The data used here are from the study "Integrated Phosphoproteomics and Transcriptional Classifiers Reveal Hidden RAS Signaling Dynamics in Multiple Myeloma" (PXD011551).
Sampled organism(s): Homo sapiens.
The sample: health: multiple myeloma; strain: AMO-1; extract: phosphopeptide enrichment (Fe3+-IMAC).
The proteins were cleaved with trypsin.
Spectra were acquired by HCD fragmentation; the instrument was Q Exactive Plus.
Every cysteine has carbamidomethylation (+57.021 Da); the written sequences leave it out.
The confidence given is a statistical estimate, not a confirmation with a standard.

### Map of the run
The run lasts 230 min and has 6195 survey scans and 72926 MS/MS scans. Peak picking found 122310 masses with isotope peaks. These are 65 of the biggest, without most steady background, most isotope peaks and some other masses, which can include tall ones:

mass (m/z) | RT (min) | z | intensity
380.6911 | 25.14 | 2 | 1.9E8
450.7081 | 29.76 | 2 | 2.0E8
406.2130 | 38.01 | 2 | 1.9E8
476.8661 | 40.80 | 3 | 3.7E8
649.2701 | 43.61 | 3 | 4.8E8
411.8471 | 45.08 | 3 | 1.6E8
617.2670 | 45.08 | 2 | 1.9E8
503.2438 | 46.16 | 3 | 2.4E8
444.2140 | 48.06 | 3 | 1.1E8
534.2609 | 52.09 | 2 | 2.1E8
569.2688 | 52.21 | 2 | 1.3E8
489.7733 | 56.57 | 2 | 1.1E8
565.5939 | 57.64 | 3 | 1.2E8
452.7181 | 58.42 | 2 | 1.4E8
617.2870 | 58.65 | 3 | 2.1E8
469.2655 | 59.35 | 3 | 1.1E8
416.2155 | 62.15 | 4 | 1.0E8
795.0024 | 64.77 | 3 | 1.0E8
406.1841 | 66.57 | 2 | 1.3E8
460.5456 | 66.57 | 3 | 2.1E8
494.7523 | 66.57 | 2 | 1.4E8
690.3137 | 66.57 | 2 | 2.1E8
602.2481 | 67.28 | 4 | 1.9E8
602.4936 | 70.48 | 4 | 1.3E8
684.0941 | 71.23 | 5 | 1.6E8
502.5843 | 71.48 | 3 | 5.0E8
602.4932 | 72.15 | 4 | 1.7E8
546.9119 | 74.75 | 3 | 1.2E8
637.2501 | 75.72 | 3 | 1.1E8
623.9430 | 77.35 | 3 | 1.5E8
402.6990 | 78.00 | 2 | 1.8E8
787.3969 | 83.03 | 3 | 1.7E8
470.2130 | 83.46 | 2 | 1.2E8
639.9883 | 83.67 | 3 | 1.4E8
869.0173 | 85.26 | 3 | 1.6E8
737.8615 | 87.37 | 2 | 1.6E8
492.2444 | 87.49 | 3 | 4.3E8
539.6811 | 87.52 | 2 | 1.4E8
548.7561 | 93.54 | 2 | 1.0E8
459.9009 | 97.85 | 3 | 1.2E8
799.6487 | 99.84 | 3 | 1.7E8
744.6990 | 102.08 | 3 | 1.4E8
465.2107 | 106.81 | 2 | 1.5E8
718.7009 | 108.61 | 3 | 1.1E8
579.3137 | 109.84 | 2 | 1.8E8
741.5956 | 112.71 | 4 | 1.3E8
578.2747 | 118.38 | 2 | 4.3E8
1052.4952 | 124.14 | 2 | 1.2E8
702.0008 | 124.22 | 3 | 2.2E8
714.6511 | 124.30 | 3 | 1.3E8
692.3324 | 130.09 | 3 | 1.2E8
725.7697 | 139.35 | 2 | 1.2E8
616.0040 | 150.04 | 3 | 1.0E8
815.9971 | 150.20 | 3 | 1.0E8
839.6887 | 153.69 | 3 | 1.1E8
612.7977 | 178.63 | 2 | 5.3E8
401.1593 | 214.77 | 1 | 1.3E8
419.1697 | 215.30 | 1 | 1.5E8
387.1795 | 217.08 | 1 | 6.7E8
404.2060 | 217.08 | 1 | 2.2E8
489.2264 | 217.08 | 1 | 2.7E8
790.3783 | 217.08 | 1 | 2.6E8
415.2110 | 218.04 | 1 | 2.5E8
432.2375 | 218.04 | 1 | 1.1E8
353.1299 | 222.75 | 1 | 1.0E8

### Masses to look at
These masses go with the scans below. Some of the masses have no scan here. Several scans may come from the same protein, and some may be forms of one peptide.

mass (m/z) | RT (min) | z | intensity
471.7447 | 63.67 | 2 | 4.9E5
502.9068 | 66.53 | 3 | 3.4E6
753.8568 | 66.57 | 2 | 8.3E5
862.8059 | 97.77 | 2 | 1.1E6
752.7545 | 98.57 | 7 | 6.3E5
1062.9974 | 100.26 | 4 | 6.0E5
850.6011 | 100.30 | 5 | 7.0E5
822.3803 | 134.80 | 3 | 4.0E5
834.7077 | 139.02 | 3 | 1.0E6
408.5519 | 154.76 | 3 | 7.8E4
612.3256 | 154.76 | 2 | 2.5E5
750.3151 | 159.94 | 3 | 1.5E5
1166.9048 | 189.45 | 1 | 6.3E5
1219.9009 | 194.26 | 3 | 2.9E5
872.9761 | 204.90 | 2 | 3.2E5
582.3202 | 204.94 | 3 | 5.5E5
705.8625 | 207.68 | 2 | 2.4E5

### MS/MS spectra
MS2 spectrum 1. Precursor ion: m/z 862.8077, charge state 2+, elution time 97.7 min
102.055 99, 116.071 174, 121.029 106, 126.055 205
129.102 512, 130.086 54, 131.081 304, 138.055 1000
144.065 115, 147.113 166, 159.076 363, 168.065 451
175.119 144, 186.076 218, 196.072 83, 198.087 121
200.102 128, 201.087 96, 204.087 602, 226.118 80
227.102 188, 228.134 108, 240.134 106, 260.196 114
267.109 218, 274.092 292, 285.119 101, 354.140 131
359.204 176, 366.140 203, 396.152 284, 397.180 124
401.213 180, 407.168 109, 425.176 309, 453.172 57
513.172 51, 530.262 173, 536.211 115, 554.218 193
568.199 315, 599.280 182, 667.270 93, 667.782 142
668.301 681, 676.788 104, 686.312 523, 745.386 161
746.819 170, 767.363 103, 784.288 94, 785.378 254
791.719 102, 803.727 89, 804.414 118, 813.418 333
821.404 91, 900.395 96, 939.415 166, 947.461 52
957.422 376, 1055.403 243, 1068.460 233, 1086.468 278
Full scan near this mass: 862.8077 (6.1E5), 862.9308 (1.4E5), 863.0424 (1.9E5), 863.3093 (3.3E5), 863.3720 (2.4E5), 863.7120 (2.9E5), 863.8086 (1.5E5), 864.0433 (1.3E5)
Proposed peptide: SAS(+79.97)SGAEGDVSS(+79.97)EREP, probability 0.50; alternatively SASS(+79.97)GAEGDVSS(+79.97)EREP, probability 0.40
Positional isomers that this scan does not fully resolve.
From: D-aminoacyl-tRNA deacylase 1 (DTD1, Q8TEA8)
Peak assignments (first sequence): y1 = 116.071 | y3 = 401.213 | y4 = 530.262 | y6 = 784.288 | y9 = 1055.403 | b2 = 159.076 | y2-H2O = 227.102 | y5-H3PO4 = 599.280 | y6-H3PO4 = 686.312 | y7-H3PO4 = 785.378 | y8-H3PO4 = 900.395 | y9-H3PO4 = 957.422 | y10-H3PO4 = 1086.468 | a2 = 131.081 | imm. E = 102.055

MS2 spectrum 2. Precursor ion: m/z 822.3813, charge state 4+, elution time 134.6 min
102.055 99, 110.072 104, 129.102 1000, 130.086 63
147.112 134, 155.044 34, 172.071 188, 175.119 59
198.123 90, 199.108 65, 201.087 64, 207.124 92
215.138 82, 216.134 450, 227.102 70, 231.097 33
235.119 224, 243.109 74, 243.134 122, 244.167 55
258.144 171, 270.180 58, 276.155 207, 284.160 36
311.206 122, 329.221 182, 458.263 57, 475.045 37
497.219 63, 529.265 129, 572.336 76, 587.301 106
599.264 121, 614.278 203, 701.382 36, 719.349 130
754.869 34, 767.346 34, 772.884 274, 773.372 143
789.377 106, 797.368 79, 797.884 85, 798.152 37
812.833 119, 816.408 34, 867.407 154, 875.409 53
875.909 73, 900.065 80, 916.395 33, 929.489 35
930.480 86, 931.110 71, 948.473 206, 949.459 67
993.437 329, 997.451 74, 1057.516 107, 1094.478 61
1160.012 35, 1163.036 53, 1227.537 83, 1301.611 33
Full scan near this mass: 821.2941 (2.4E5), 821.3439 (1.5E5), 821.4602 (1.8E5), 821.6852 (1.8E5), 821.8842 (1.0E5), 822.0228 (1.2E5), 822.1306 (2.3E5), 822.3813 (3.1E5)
Proposed peptide: SKIEEPSVVETTHQDS(+79.97)PLPHPESTTSDEK picked at isotope +2, probability 0.45; alternatively SKIEEPS(+79.97)VVETTHQDSPLPHPESTTSDEK picked at isotope +2, probability 0.30; alternatively SKIEEPSVVETT(+79.97)HQDSPLPHPESTTSDEK picked at isotope +2, probability 0.05; alternatively SKIEEPSVVET(+79.97)THQDSPLPHPESTTSDEK picked at isotope +2, probability 0.05
Positional isomers that this scan does not fully resolve.
From: Cyclic AMP-dependent transcription factor ATF-2 (ATF2, P15336)
Peak assignments (first sequence): y1 = 147.112 | y2 = 276.155 | y7 = 767.346 | y9 = 993.437 | y9 2+ = 497.219 | y11 = 1227.537 | y11 2+ = 614.278 | y13 2+ = 719.349 | y24 3+ = 900.065 | b2 = 216.134 | b3 = 329.221 | b4 = 458.263 | b5 = 587.301 | y1-H2O = 129.102 | y1-NH3 = 130.086 | y2-H2O = 258.144 | y4-NH3 2+ = 231.097 | b2-H2O = 198.123 | b2-NH3 = 199.108 | b3-H2O = 311.206 | b16-H3PO4 2+ = 875.409 | p-H3PO4 4+ = 797.368 | internal PSV = 284.160 | imm. E = 102.055 | imm. H = 110.072 | b16-H3PO4 2+ 13C = 875.909

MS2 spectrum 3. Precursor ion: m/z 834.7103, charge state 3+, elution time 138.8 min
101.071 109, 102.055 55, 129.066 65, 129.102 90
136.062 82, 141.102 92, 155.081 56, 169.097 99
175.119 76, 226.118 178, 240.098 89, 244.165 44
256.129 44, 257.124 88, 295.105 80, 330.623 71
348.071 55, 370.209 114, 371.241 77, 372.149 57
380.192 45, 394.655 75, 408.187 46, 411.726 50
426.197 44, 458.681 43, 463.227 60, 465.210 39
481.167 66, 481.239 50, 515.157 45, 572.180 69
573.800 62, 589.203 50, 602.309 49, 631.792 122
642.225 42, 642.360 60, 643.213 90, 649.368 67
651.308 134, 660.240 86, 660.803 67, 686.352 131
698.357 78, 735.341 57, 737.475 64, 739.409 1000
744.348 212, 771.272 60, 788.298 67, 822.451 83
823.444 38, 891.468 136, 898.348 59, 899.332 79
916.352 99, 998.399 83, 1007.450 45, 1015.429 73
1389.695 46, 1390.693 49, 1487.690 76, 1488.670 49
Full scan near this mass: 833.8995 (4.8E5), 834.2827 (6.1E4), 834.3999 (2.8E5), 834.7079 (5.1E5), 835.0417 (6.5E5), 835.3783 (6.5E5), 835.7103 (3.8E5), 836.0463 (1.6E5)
Proposed peptide: QENCGAQQVPAGPGTST(+79.97)PPSSPVR, probability 0.95
From: tRNA-dihydrouridine(47) synthase [NAD(P)(+)]-like (DUS3L, Q96G46)
Peak assignments: y1 = 175.119 | y3 = 371.241 | y6 = 642.360 | y7 = 739.409 | y7 2+ = 370.209 | y9 = 1007.450 | y12 2+ = 631.792 | y15 = 1487.690 | y15 2+ = 744.348 | b3 = 372.149 | b5 = 589.203 | b6 = 660.240 | b7 = 788.298 | b8 = 916.352 | b9 = 1015.429 | y8-H3PO4 = 822.451 | y8-H3PO4 2+ = 411.726 | y15-H2O 2+ = 735.341 | b2-H2O = 240.098 | b4-NH3 = 515.157 | b5-NH3 = 572.180 | b6-H2O = 642.225 | b6-NH3 = 643.213 | b7-NH3 = 771.272 | b8-H2O = 898.348 | b8-NH3 = 899.332 | b9-NH3 = 998.399 | a1 = 101.071 | internal GA = 129.066 | internal PA-CO = 141.102 | internal GP = 155.081 | internal PA = 169.097 | internal PAG = 226.118 | internal PGT = 256.129 | internal QQ = 257.124 | internal PAGPG = 380.192 | internal PAGPGT = 481.239 | imm. E = 102.055

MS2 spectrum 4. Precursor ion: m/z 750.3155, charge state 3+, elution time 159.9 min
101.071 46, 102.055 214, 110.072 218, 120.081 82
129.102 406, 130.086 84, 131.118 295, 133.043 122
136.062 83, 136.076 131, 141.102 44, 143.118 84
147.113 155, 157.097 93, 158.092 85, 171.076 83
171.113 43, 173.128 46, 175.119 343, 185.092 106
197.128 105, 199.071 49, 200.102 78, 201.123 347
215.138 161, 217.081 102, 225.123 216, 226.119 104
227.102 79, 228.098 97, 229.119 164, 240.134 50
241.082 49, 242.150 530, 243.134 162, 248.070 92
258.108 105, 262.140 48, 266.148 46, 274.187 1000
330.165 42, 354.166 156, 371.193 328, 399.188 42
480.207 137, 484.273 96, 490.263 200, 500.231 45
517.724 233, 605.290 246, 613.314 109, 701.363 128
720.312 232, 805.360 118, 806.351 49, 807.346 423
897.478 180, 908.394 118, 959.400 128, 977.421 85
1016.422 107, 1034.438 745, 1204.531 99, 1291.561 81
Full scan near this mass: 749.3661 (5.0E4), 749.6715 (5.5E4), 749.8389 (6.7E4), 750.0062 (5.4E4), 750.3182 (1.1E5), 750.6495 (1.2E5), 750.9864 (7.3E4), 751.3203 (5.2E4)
Proposed peptide: LQELESCSGLGS(+79.97)TSDDTDVR, probability 0.98
From: GTPase-activating protein and VPS9 domain-containing protein 1 (GAPVD1, Q14C86)
Peak assignments: y1 = 175.119 | y2 = 274.187 | y4 = 490.263 | y5 = 605.290 | y6 = 720.312 | y7 = 807.346 | y8 = 908.394 | b2 = 242.150 | b3 = 371.193 | b4 = 484.273 | b5 = 613.314 | y1-NH3 = 158.092 | y9-H3PO4 = 977.421 | y10-H3PO4 = 1034.438 | y10-H3PO4 2+ = 517.724 | y12-H3PO4 = 1204.531 | y13-H3PO4 = 1291.561 | b2-NH3 = 225.123 | b3-NH3 = 354.166 | internal GL-CO = 143.118 | internal GL = 171.113 | internal ES-H2O = 199.071 | internal EL-CO = 215.138 | internal ES = 217.081 | internal EL = 243.134 | internal SC = 248.070 | internal QE = 258.108 | internal LES = 330.165 | internal QELE = 500.231 | imm. Q = 101.071 | imm. E = 102.055 | imm. C(cam) = 133.043

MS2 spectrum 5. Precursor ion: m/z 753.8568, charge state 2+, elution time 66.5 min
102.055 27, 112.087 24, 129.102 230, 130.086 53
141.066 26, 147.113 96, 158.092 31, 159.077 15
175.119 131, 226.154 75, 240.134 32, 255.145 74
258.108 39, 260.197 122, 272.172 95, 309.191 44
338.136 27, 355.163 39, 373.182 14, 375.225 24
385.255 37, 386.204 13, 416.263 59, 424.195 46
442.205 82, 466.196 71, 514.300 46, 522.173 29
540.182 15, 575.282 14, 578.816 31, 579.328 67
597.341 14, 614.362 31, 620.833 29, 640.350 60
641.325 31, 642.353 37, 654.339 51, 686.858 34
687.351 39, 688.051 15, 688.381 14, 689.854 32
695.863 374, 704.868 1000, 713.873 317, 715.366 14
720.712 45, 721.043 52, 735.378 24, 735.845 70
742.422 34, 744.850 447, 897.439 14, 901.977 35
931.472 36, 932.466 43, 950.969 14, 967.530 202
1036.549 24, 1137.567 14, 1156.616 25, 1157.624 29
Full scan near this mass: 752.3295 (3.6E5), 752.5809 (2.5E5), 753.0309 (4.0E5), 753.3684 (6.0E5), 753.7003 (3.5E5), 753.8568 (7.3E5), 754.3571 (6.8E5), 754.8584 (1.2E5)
Proposed peptide: ESRS(+79.97)PQQSAALPR, probability 0.98
From: Condensin-2 complex subunit H2 (NCAPH2, Q6IBW4)
Peak assignments: y1 = 175.119 | y2 = 272.172 | y3 = 385.255 | y6 = 614.362 | y7 = 742.422 | y9 = 967.530 | b3 = 373.182 | b4 = 540.182 | y1-NH3 = 158.092 | y2-NH3 = 255.145 | y6-NH3 = 597.341 | y10-H3PO4 = 1036.549 | y12-H3PO4 2+ = 640.350 | b4-H3PO4 = 442.205 | b4-H2O = 522.173 | b11-H3PO4 = 1137.567 | a1 = 102.055 | p-H3PO4 2+ = 704.868 | p-H2O 2+ = 744.850 | internal SA-H2O = 141.066 | internal SA = 159.077 | imm. R-NH3 = 112.087

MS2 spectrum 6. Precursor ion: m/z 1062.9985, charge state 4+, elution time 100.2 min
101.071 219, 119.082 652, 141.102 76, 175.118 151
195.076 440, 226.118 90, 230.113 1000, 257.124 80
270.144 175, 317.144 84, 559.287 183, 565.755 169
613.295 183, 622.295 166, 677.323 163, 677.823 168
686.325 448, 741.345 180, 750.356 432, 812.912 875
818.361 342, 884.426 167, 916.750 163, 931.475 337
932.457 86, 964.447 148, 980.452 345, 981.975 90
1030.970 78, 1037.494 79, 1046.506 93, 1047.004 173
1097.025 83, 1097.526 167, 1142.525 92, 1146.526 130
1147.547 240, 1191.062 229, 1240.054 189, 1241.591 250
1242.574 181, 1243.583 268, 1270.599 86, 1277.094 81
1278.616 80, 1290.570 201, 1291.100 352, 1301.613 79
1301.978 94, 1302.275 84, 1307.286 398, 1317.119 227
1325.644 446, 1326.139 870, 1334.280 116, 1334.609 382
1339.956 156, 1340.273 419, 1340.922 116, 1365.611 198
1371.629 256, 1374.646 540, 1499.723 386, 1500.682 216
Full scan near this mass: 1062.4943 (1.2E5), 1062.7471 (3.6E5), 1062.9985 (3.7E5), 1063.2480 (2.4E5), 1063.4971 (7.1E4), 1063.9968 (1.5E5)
Proposed peptide: TQSEESRPQSLQQPATSTTETPAS(+79.97)PAHTTPQTQSTSGRR picked at isotope +2, probability 0.85
From: Cyclic AMP-dependent transcription factor ATF-2 (ATF2, P15336)
Peak assignments: y1 = 175.118 | y10 2+ = 559.287 | y15 2+ = 812.912 | y18 2+ = 980.452 | y19 2+ = 1030.970 | y23 2+ = 1240.054 | y24 2+ = 1290.570 | y26 2+ = 1374.646 | y26 3+ = 916.750 | y37 3+ = 1339.956 | b2 = 230.113 | b3 = 317.144 | b7 = 818.361 | b10 2+ = 565.755 | b11 = 1243.583 | b11 2+ = 622.295 | b12 = 1371.629 | b12 2+ = 686.325 | b13 = 1499.723 | b13 2+ = 750.356 | y18-H3PO4 2+ = 931.475 | y19-H3PO4 2+ = 981.975 | y20-H3PO4 2+ = 1046.506 | y21-H3PO4 2+ = 1097.025 | y22-H3PO4 2+ = 1147.547 | y23-H3PO4 2+ = 1191.062 | y24-H3PO4 2+ = 1241.591 | y25-H3PO4 2+ = 1277.094 | y26-H3PO4 2+ = 1325.644 | y26-H2O 2+ = 1365.611 | b11-H2O 2+ = 613.295 | b12-H2O 2+ = 677.323 | b12-NH3 2+ = 677.823 | b13-H2O 2+ = 741.345 | internal PQ = 226.118 | internal QQ = 257.124 | internal PAT = 270.144 | imm. Q = 101.071 | y20-H3PO4 2+ 13C = 1047.004 | y21-H3PO4 2+ 13C = 1097.526 | y26-H3PO4 2+ 13C = 1326.139

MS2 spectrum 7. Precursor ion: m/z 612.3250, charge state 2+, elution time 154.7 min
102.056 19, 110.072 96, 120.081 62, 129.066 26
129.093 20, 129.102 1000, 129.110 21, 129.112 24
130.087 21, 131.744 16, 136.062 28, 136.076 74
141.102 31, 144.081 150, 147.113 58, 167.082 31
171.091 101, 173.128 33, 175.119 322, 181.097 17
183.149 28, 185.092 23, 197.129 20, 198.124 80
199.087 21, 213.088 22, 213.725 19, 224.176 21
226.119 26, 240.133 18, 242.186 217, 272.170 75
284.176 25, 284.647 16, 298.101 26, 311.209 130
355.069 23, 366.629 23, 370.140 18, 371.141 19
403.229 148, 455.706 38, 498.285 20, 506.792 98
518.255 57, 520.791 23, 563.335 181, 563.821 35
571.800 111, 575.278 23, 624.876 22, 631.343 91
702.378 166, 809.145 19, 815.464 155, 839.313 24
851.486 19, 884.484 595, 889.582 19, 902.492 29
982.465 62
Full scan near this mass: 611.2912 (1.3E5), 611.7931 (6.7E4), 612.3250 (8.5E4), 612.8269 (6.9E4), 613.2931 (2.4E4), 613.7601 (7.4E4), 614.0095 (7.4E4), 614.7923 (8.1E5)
Proposed peptide: LKS(+79.97)LALDIDR, probability 0.99
From: BET1-like protein (BET1L, Q9NYM9)
Peak assignments: y1 = 175.119 | y3 = 403.229 | y4 = 518.255 | y5 = 631.343 | y6 = 702.378 | y7 = 815.464 | y8 = 982.465 | b2 = 242.186 | y8-H3PO4 = 884.484 | y9-H3PO4 2+ = 506.792 | b2-H2O = 224.176 | b3-H3PO4 = 311.209 | p-H3PO4 2+ = 563.335 | imm. R = 129.112

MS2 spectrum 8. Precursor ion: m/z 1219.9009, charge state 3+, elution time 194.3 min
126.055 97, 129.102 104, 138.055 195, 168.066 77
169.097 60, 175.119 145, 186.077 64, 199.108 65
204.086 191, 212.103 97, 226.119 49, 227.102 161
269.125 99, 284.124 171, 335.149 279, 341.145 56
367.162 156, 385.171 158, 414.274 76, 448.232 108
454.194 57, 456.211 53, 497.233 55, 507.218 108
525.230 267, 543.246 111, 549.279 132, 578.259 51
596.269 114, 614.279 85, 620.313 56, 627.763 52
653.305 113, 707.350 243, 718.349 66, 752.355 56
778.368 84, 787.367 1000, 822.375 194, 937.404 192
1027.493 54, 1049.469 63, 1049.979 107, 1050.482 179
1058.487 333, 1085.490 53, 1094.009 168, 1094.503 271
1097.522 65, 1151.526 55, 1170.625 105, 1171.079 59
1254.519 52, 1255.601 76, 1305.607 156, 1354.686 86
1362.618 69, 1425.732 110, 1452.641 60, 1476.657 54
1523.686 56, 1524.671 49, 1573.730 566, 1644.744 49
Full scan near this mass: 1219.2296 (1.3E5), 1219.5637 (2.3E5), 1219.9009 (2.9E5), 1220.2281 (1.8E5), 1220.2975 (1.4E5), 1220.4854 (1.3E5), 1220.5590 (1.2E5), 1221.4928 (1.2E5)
Proposed peptide: unassigned

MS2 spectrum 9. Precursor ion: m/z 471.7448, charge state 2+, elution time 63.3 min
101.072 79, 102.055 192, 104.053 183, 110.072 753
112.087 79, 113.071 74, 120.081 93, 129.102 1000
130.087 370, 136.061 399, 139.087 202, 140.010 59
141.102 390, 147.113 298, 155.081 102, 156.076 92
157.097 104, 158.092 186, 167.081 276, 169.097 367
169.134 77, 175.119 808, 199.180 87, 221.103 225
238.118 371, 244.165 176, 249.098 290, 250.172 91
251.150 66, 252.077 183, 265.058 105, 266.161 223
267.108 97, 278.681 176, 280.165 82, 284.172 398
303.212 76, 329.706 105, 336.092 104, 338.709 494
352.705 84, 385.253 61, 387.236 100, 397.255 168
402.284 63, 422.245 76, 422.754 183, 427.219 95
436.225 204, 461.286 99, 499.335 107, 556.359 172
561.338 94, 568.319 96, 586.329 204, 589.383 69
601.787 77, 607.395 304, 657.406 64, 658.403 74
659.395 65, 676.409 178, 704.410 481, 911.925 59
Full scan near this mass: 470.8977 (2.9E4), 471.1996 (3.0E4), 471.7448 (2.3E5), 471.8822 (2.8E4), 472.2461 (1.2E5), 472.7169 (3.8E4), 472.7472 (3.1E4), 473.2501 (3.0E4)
Proposed peptide: APS(+79.97)PLLHK, probability 0.99
From: Protein chibby homolog 2 (CBY2, Q8NA61)
Peak assignments: y1 = 147.113 | y2 = 284.172 | y3 = 397.255 | y5 = 607.395 | y7 2+ = 436.225 | b2 = 169.097 | b3 = 336.092 | y1-H2O = 129.102 | y1-NH3 = 130.087 | y2-H2O = 266.161 | y6-H3PO4 = 676.409 | y6-H3PO4 2+ = 338.709 | y7-H3PO4 2+ = 387.236 | y7-H2O 2+ = 427.219 | b3-H3PO4 = 238.118 | b6-H3PO4 = 561.338 | a2 = 141.102 | p-H3PO4 2+ = 422.754 | internal PLLH = 461.286 | imm. H = 110.072

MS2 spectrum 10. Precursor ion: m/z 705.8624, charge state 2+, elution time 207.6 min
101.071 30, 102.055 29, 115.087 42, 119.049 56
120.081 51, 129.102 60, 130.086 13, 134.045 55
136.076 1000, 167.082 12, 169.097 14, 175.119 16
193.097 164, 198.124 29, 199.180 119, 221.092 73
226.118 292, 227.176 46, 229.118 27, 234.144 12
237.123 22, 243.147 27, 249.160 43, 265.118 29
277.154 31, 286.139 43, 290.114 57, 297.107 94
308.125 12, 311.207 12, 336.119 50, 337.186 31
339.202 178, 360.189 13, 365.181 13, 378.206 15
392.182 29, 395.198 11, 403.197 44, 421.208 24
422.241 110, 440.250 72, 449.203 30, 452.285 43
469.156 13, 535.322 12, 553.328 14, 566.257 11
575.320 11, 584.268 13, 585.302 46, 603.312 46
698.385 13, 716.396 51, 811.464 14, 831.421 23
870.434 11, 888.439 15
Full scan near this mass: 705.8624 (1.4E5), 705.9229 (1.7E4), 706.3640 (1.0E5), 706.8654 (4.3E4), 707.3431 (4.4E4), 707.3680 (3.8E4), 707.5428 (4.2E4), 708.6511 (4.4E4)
Proposed peptide: unidentified

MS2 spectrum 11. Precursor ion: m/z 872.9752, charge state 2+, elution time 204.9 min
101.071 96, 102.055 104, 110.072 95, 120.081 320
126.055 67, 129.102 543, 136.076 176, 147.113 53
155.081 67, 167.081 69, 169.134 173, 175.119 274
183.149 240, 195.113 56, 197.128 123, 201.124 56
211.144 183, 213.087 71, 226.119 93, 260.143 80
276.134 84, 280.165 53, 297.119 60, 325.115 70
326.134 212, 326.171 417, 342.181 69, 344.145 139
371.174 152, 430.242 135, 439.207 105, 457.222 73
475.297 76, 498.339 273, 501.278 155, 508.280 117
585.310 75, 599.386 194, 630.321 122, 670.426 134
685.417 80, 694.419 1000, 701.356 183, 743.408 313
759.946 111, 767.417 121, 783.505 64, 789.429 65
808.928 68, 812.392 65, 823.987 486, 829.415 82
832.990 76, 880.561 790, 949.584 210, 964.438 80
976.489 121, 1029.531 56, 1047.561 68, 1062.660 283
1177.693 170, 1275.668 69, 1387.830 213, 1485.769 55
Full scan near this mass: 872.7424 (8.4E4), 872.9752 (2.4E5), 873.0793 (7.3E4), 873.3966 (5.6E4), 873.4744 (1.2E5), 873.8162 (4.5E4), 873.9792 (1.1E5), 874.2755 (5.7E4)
Proposed peptide: KMPLDLS(+79.97)PLATPIIR, probability 0.99
From: Cyclic AMP-dependent transcription factor ATF-2 (ATF2, P15336)
Peak assignments: y1 = 175.119 | y4 = 498.339 | y5 = 599.386 | y6 = 670.426 | y7 = 783.505 | y8 = 880.561 | y9 = 1047.561 | y11 = 1275.668 | y13 2+ = 743.408 | y14 2+ = 808.928 | b2 = 260.143 | b5 = 585.310 | y9-H3PO4 = 949.584 | y9-H3PO4 2+ = 475.297 | y10-H3PO4 = 1062.660 | y11-H3PO4 = 1177.693 | y13-H3PO4 = 1387.830 | y13-H3PO4 2+ = 694.419 | y14-H3PO4 2+ = 759.946 | b7-H3PO4 = 767.417 | p-H3PO4 2+ = 823.987 | internal PL-CO = 183.149 | internal PL = 211.144 | internal PLD = 326.171

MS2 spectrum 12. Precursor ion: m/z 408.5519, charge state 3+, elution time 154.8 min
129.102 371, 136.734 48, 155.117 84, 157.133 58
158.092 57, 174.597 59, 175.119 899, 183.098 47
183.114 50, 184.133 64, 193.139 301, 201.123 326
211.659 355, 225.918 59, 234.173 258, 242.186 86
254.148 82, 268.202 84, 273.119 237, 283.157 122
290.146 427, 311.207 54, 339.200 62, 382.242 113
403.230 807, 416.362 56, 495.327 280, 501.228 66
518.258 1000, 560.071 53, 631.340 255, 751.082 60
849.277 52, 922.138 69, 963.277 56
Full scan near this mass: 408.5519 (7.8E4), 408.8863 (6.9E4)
The same neutral mass as scan 7, at another charge and at about the same time. Shared peaks include that scan's b2, y1, y3, y4 and y5.
Proposed peptide: LKS(+79.97)LALDIDR, probability 0.98
From: BET1-like protein (BET1L, Q9NYM9)
Peak assignments: y1 = 175.119 | y2 = 290.146 | y3 = 403.230 | y4 = 518.258 | y5 = 631.340 | b2 = 242.186 | y1-NH3 = 158.092 | y2-NH3 = 273.119 | y4-NH3 = 501.228 | b3-H3PO4 = 311.207 | b5-H3PO4 = 495.327

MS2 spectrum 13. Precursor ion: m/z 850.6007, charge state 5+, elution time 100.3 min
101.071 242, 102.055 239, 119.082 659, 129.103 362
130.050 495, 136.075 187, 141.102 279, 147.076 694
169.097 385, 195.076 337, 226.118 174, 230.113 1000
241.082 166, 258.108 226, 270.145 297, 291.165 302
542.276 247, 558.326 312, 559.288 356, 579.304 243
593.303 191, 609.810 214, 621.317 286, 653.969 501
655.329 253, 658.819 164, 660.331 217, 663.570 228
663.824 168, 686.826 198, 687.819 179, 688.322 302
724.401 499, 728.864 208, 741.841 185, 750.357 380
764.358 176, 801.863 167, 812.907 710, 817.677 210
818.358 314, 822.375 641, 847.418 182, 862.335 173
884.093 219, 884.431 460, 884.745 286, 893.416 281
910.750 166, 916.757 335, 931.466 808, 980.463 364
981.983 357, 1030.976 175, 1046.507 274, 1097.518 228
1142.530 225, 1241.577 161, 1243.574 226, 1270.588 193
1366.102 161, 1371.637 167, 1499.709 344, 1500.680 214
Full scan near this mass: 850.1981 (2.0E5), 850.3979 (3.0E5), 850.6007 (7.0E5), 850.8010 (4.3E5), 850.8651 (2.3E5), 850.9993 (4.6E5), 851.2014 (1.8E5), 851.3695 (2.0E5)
Proposed peptide: TQSEESRPQSLQQPATSTTETPAS(+79.97)PAHTTPQTQSTSGRR picked at isotope +2, probability 0.90
From: Cyclic AMP-dependent transcription factor ATF-2 (ATF2, P15336)
Peak assignments: y10 2+ = 559.288 | y11 2+ = 609.810 | y12 2+ = 660.331 | y13 2+ = 728.864 | y15 2+ = 812.907 | y15 3+ = 542.276 | y18 2+ = 980.463 | y18 3+ = 653.969 | y19 2+ = 1030.976 | y21 3+ = 764.358 | y26 3+ = 916.757 | b2 = 230.113 | b7 = 818.358 | b11 = 1243.574 | b12 = 1371.637 | b13 = 1499.709 | b13 2+ = 750.357 | y16-H3PO4 2+ = 847.418 | y18-H3PO4 2+ = 931.466 | y19-H3PO4 2+ = 981.983 | y20-H3PO4 2+ = 1046.507 | y26-NH3 2+ = 1366.102 | b13-NH3 2+ = 741.841 | internal PA-CO = 141.102 | internal PA = 169.097 | internal PQ = 226.118 | internal PAT = 270.145 | imm. Q = 101.071 | imm. E = 102.055

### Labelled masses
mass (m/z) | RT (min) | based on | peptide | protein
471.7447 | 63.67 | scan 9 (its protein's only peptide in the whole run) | APS(+79.97)PLLHK | CBY2 (rests on one peptide)
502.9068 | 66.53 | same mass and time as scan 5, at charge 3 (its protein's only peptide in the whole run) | ESRS(+79.97)PQQSAALPR | NCAPH2 (rests on one peptide)
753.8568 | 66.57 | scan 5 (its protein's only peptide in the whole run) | ESRS(+79.97)PQQSAALPR | NCAPH2 (rests on one peptide)
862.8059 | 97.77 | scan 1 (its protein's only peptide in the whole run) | SAS(+79.97)SGAEGDVSS(+79.97)EREP (site uncertain) | DTD1 (rests on one peptide)
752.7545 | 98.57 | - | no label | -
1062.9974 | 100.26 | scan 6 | TQSEESRPQSLQQPATSTTETPAS(+79.97)PAHTTPQTQSTSGRR picked at isotope +2 | ATF2
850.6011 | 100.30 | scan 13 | TQSEESRPQSLQQPATSTTETPAS(+79.97)PAHTTPQTQSTSGRR picked at isotope +2 | ATF2
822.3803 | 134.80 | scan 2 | SKIEEPSVVETTHQDS(+79.97)PLPHPESTTSDEK picked at isotope +2 (site uncertain) | ATF2
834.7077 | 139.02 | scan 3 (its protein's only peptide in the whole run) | QENCGAQQVPAGPGTST(+79.97)PPSSPVR | DUS3L (rests on one peptide)
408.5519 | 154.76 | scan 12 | LKS(+79.97)LALDIDR | BET1L
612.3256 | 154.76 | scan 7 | LKS(+79.97)LALDIDR | BET1L
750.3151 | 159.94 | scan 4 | LQELESCSGLGS(+79.97)TSDDTDVR | GAPVD1
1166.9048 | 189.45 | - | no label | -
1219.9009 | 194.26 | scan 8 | no label | -
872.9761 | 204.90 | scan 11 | KMPLDLS(+79.97)PLATPIIR | ATF2
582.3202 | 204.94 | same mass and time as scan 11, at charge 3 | KMPLDLS(+79.97)PLATPIIR | ATF2
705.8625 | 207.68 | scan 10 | no label | -

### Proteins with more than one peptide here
- Scans 2, 6, 11 and 13: 3 peptides of Cyclic AMP-dependent transcription factor ATF-2 (ATF2, P15336). These scans cover residues 106-149 and 305-343 of its 505 residues.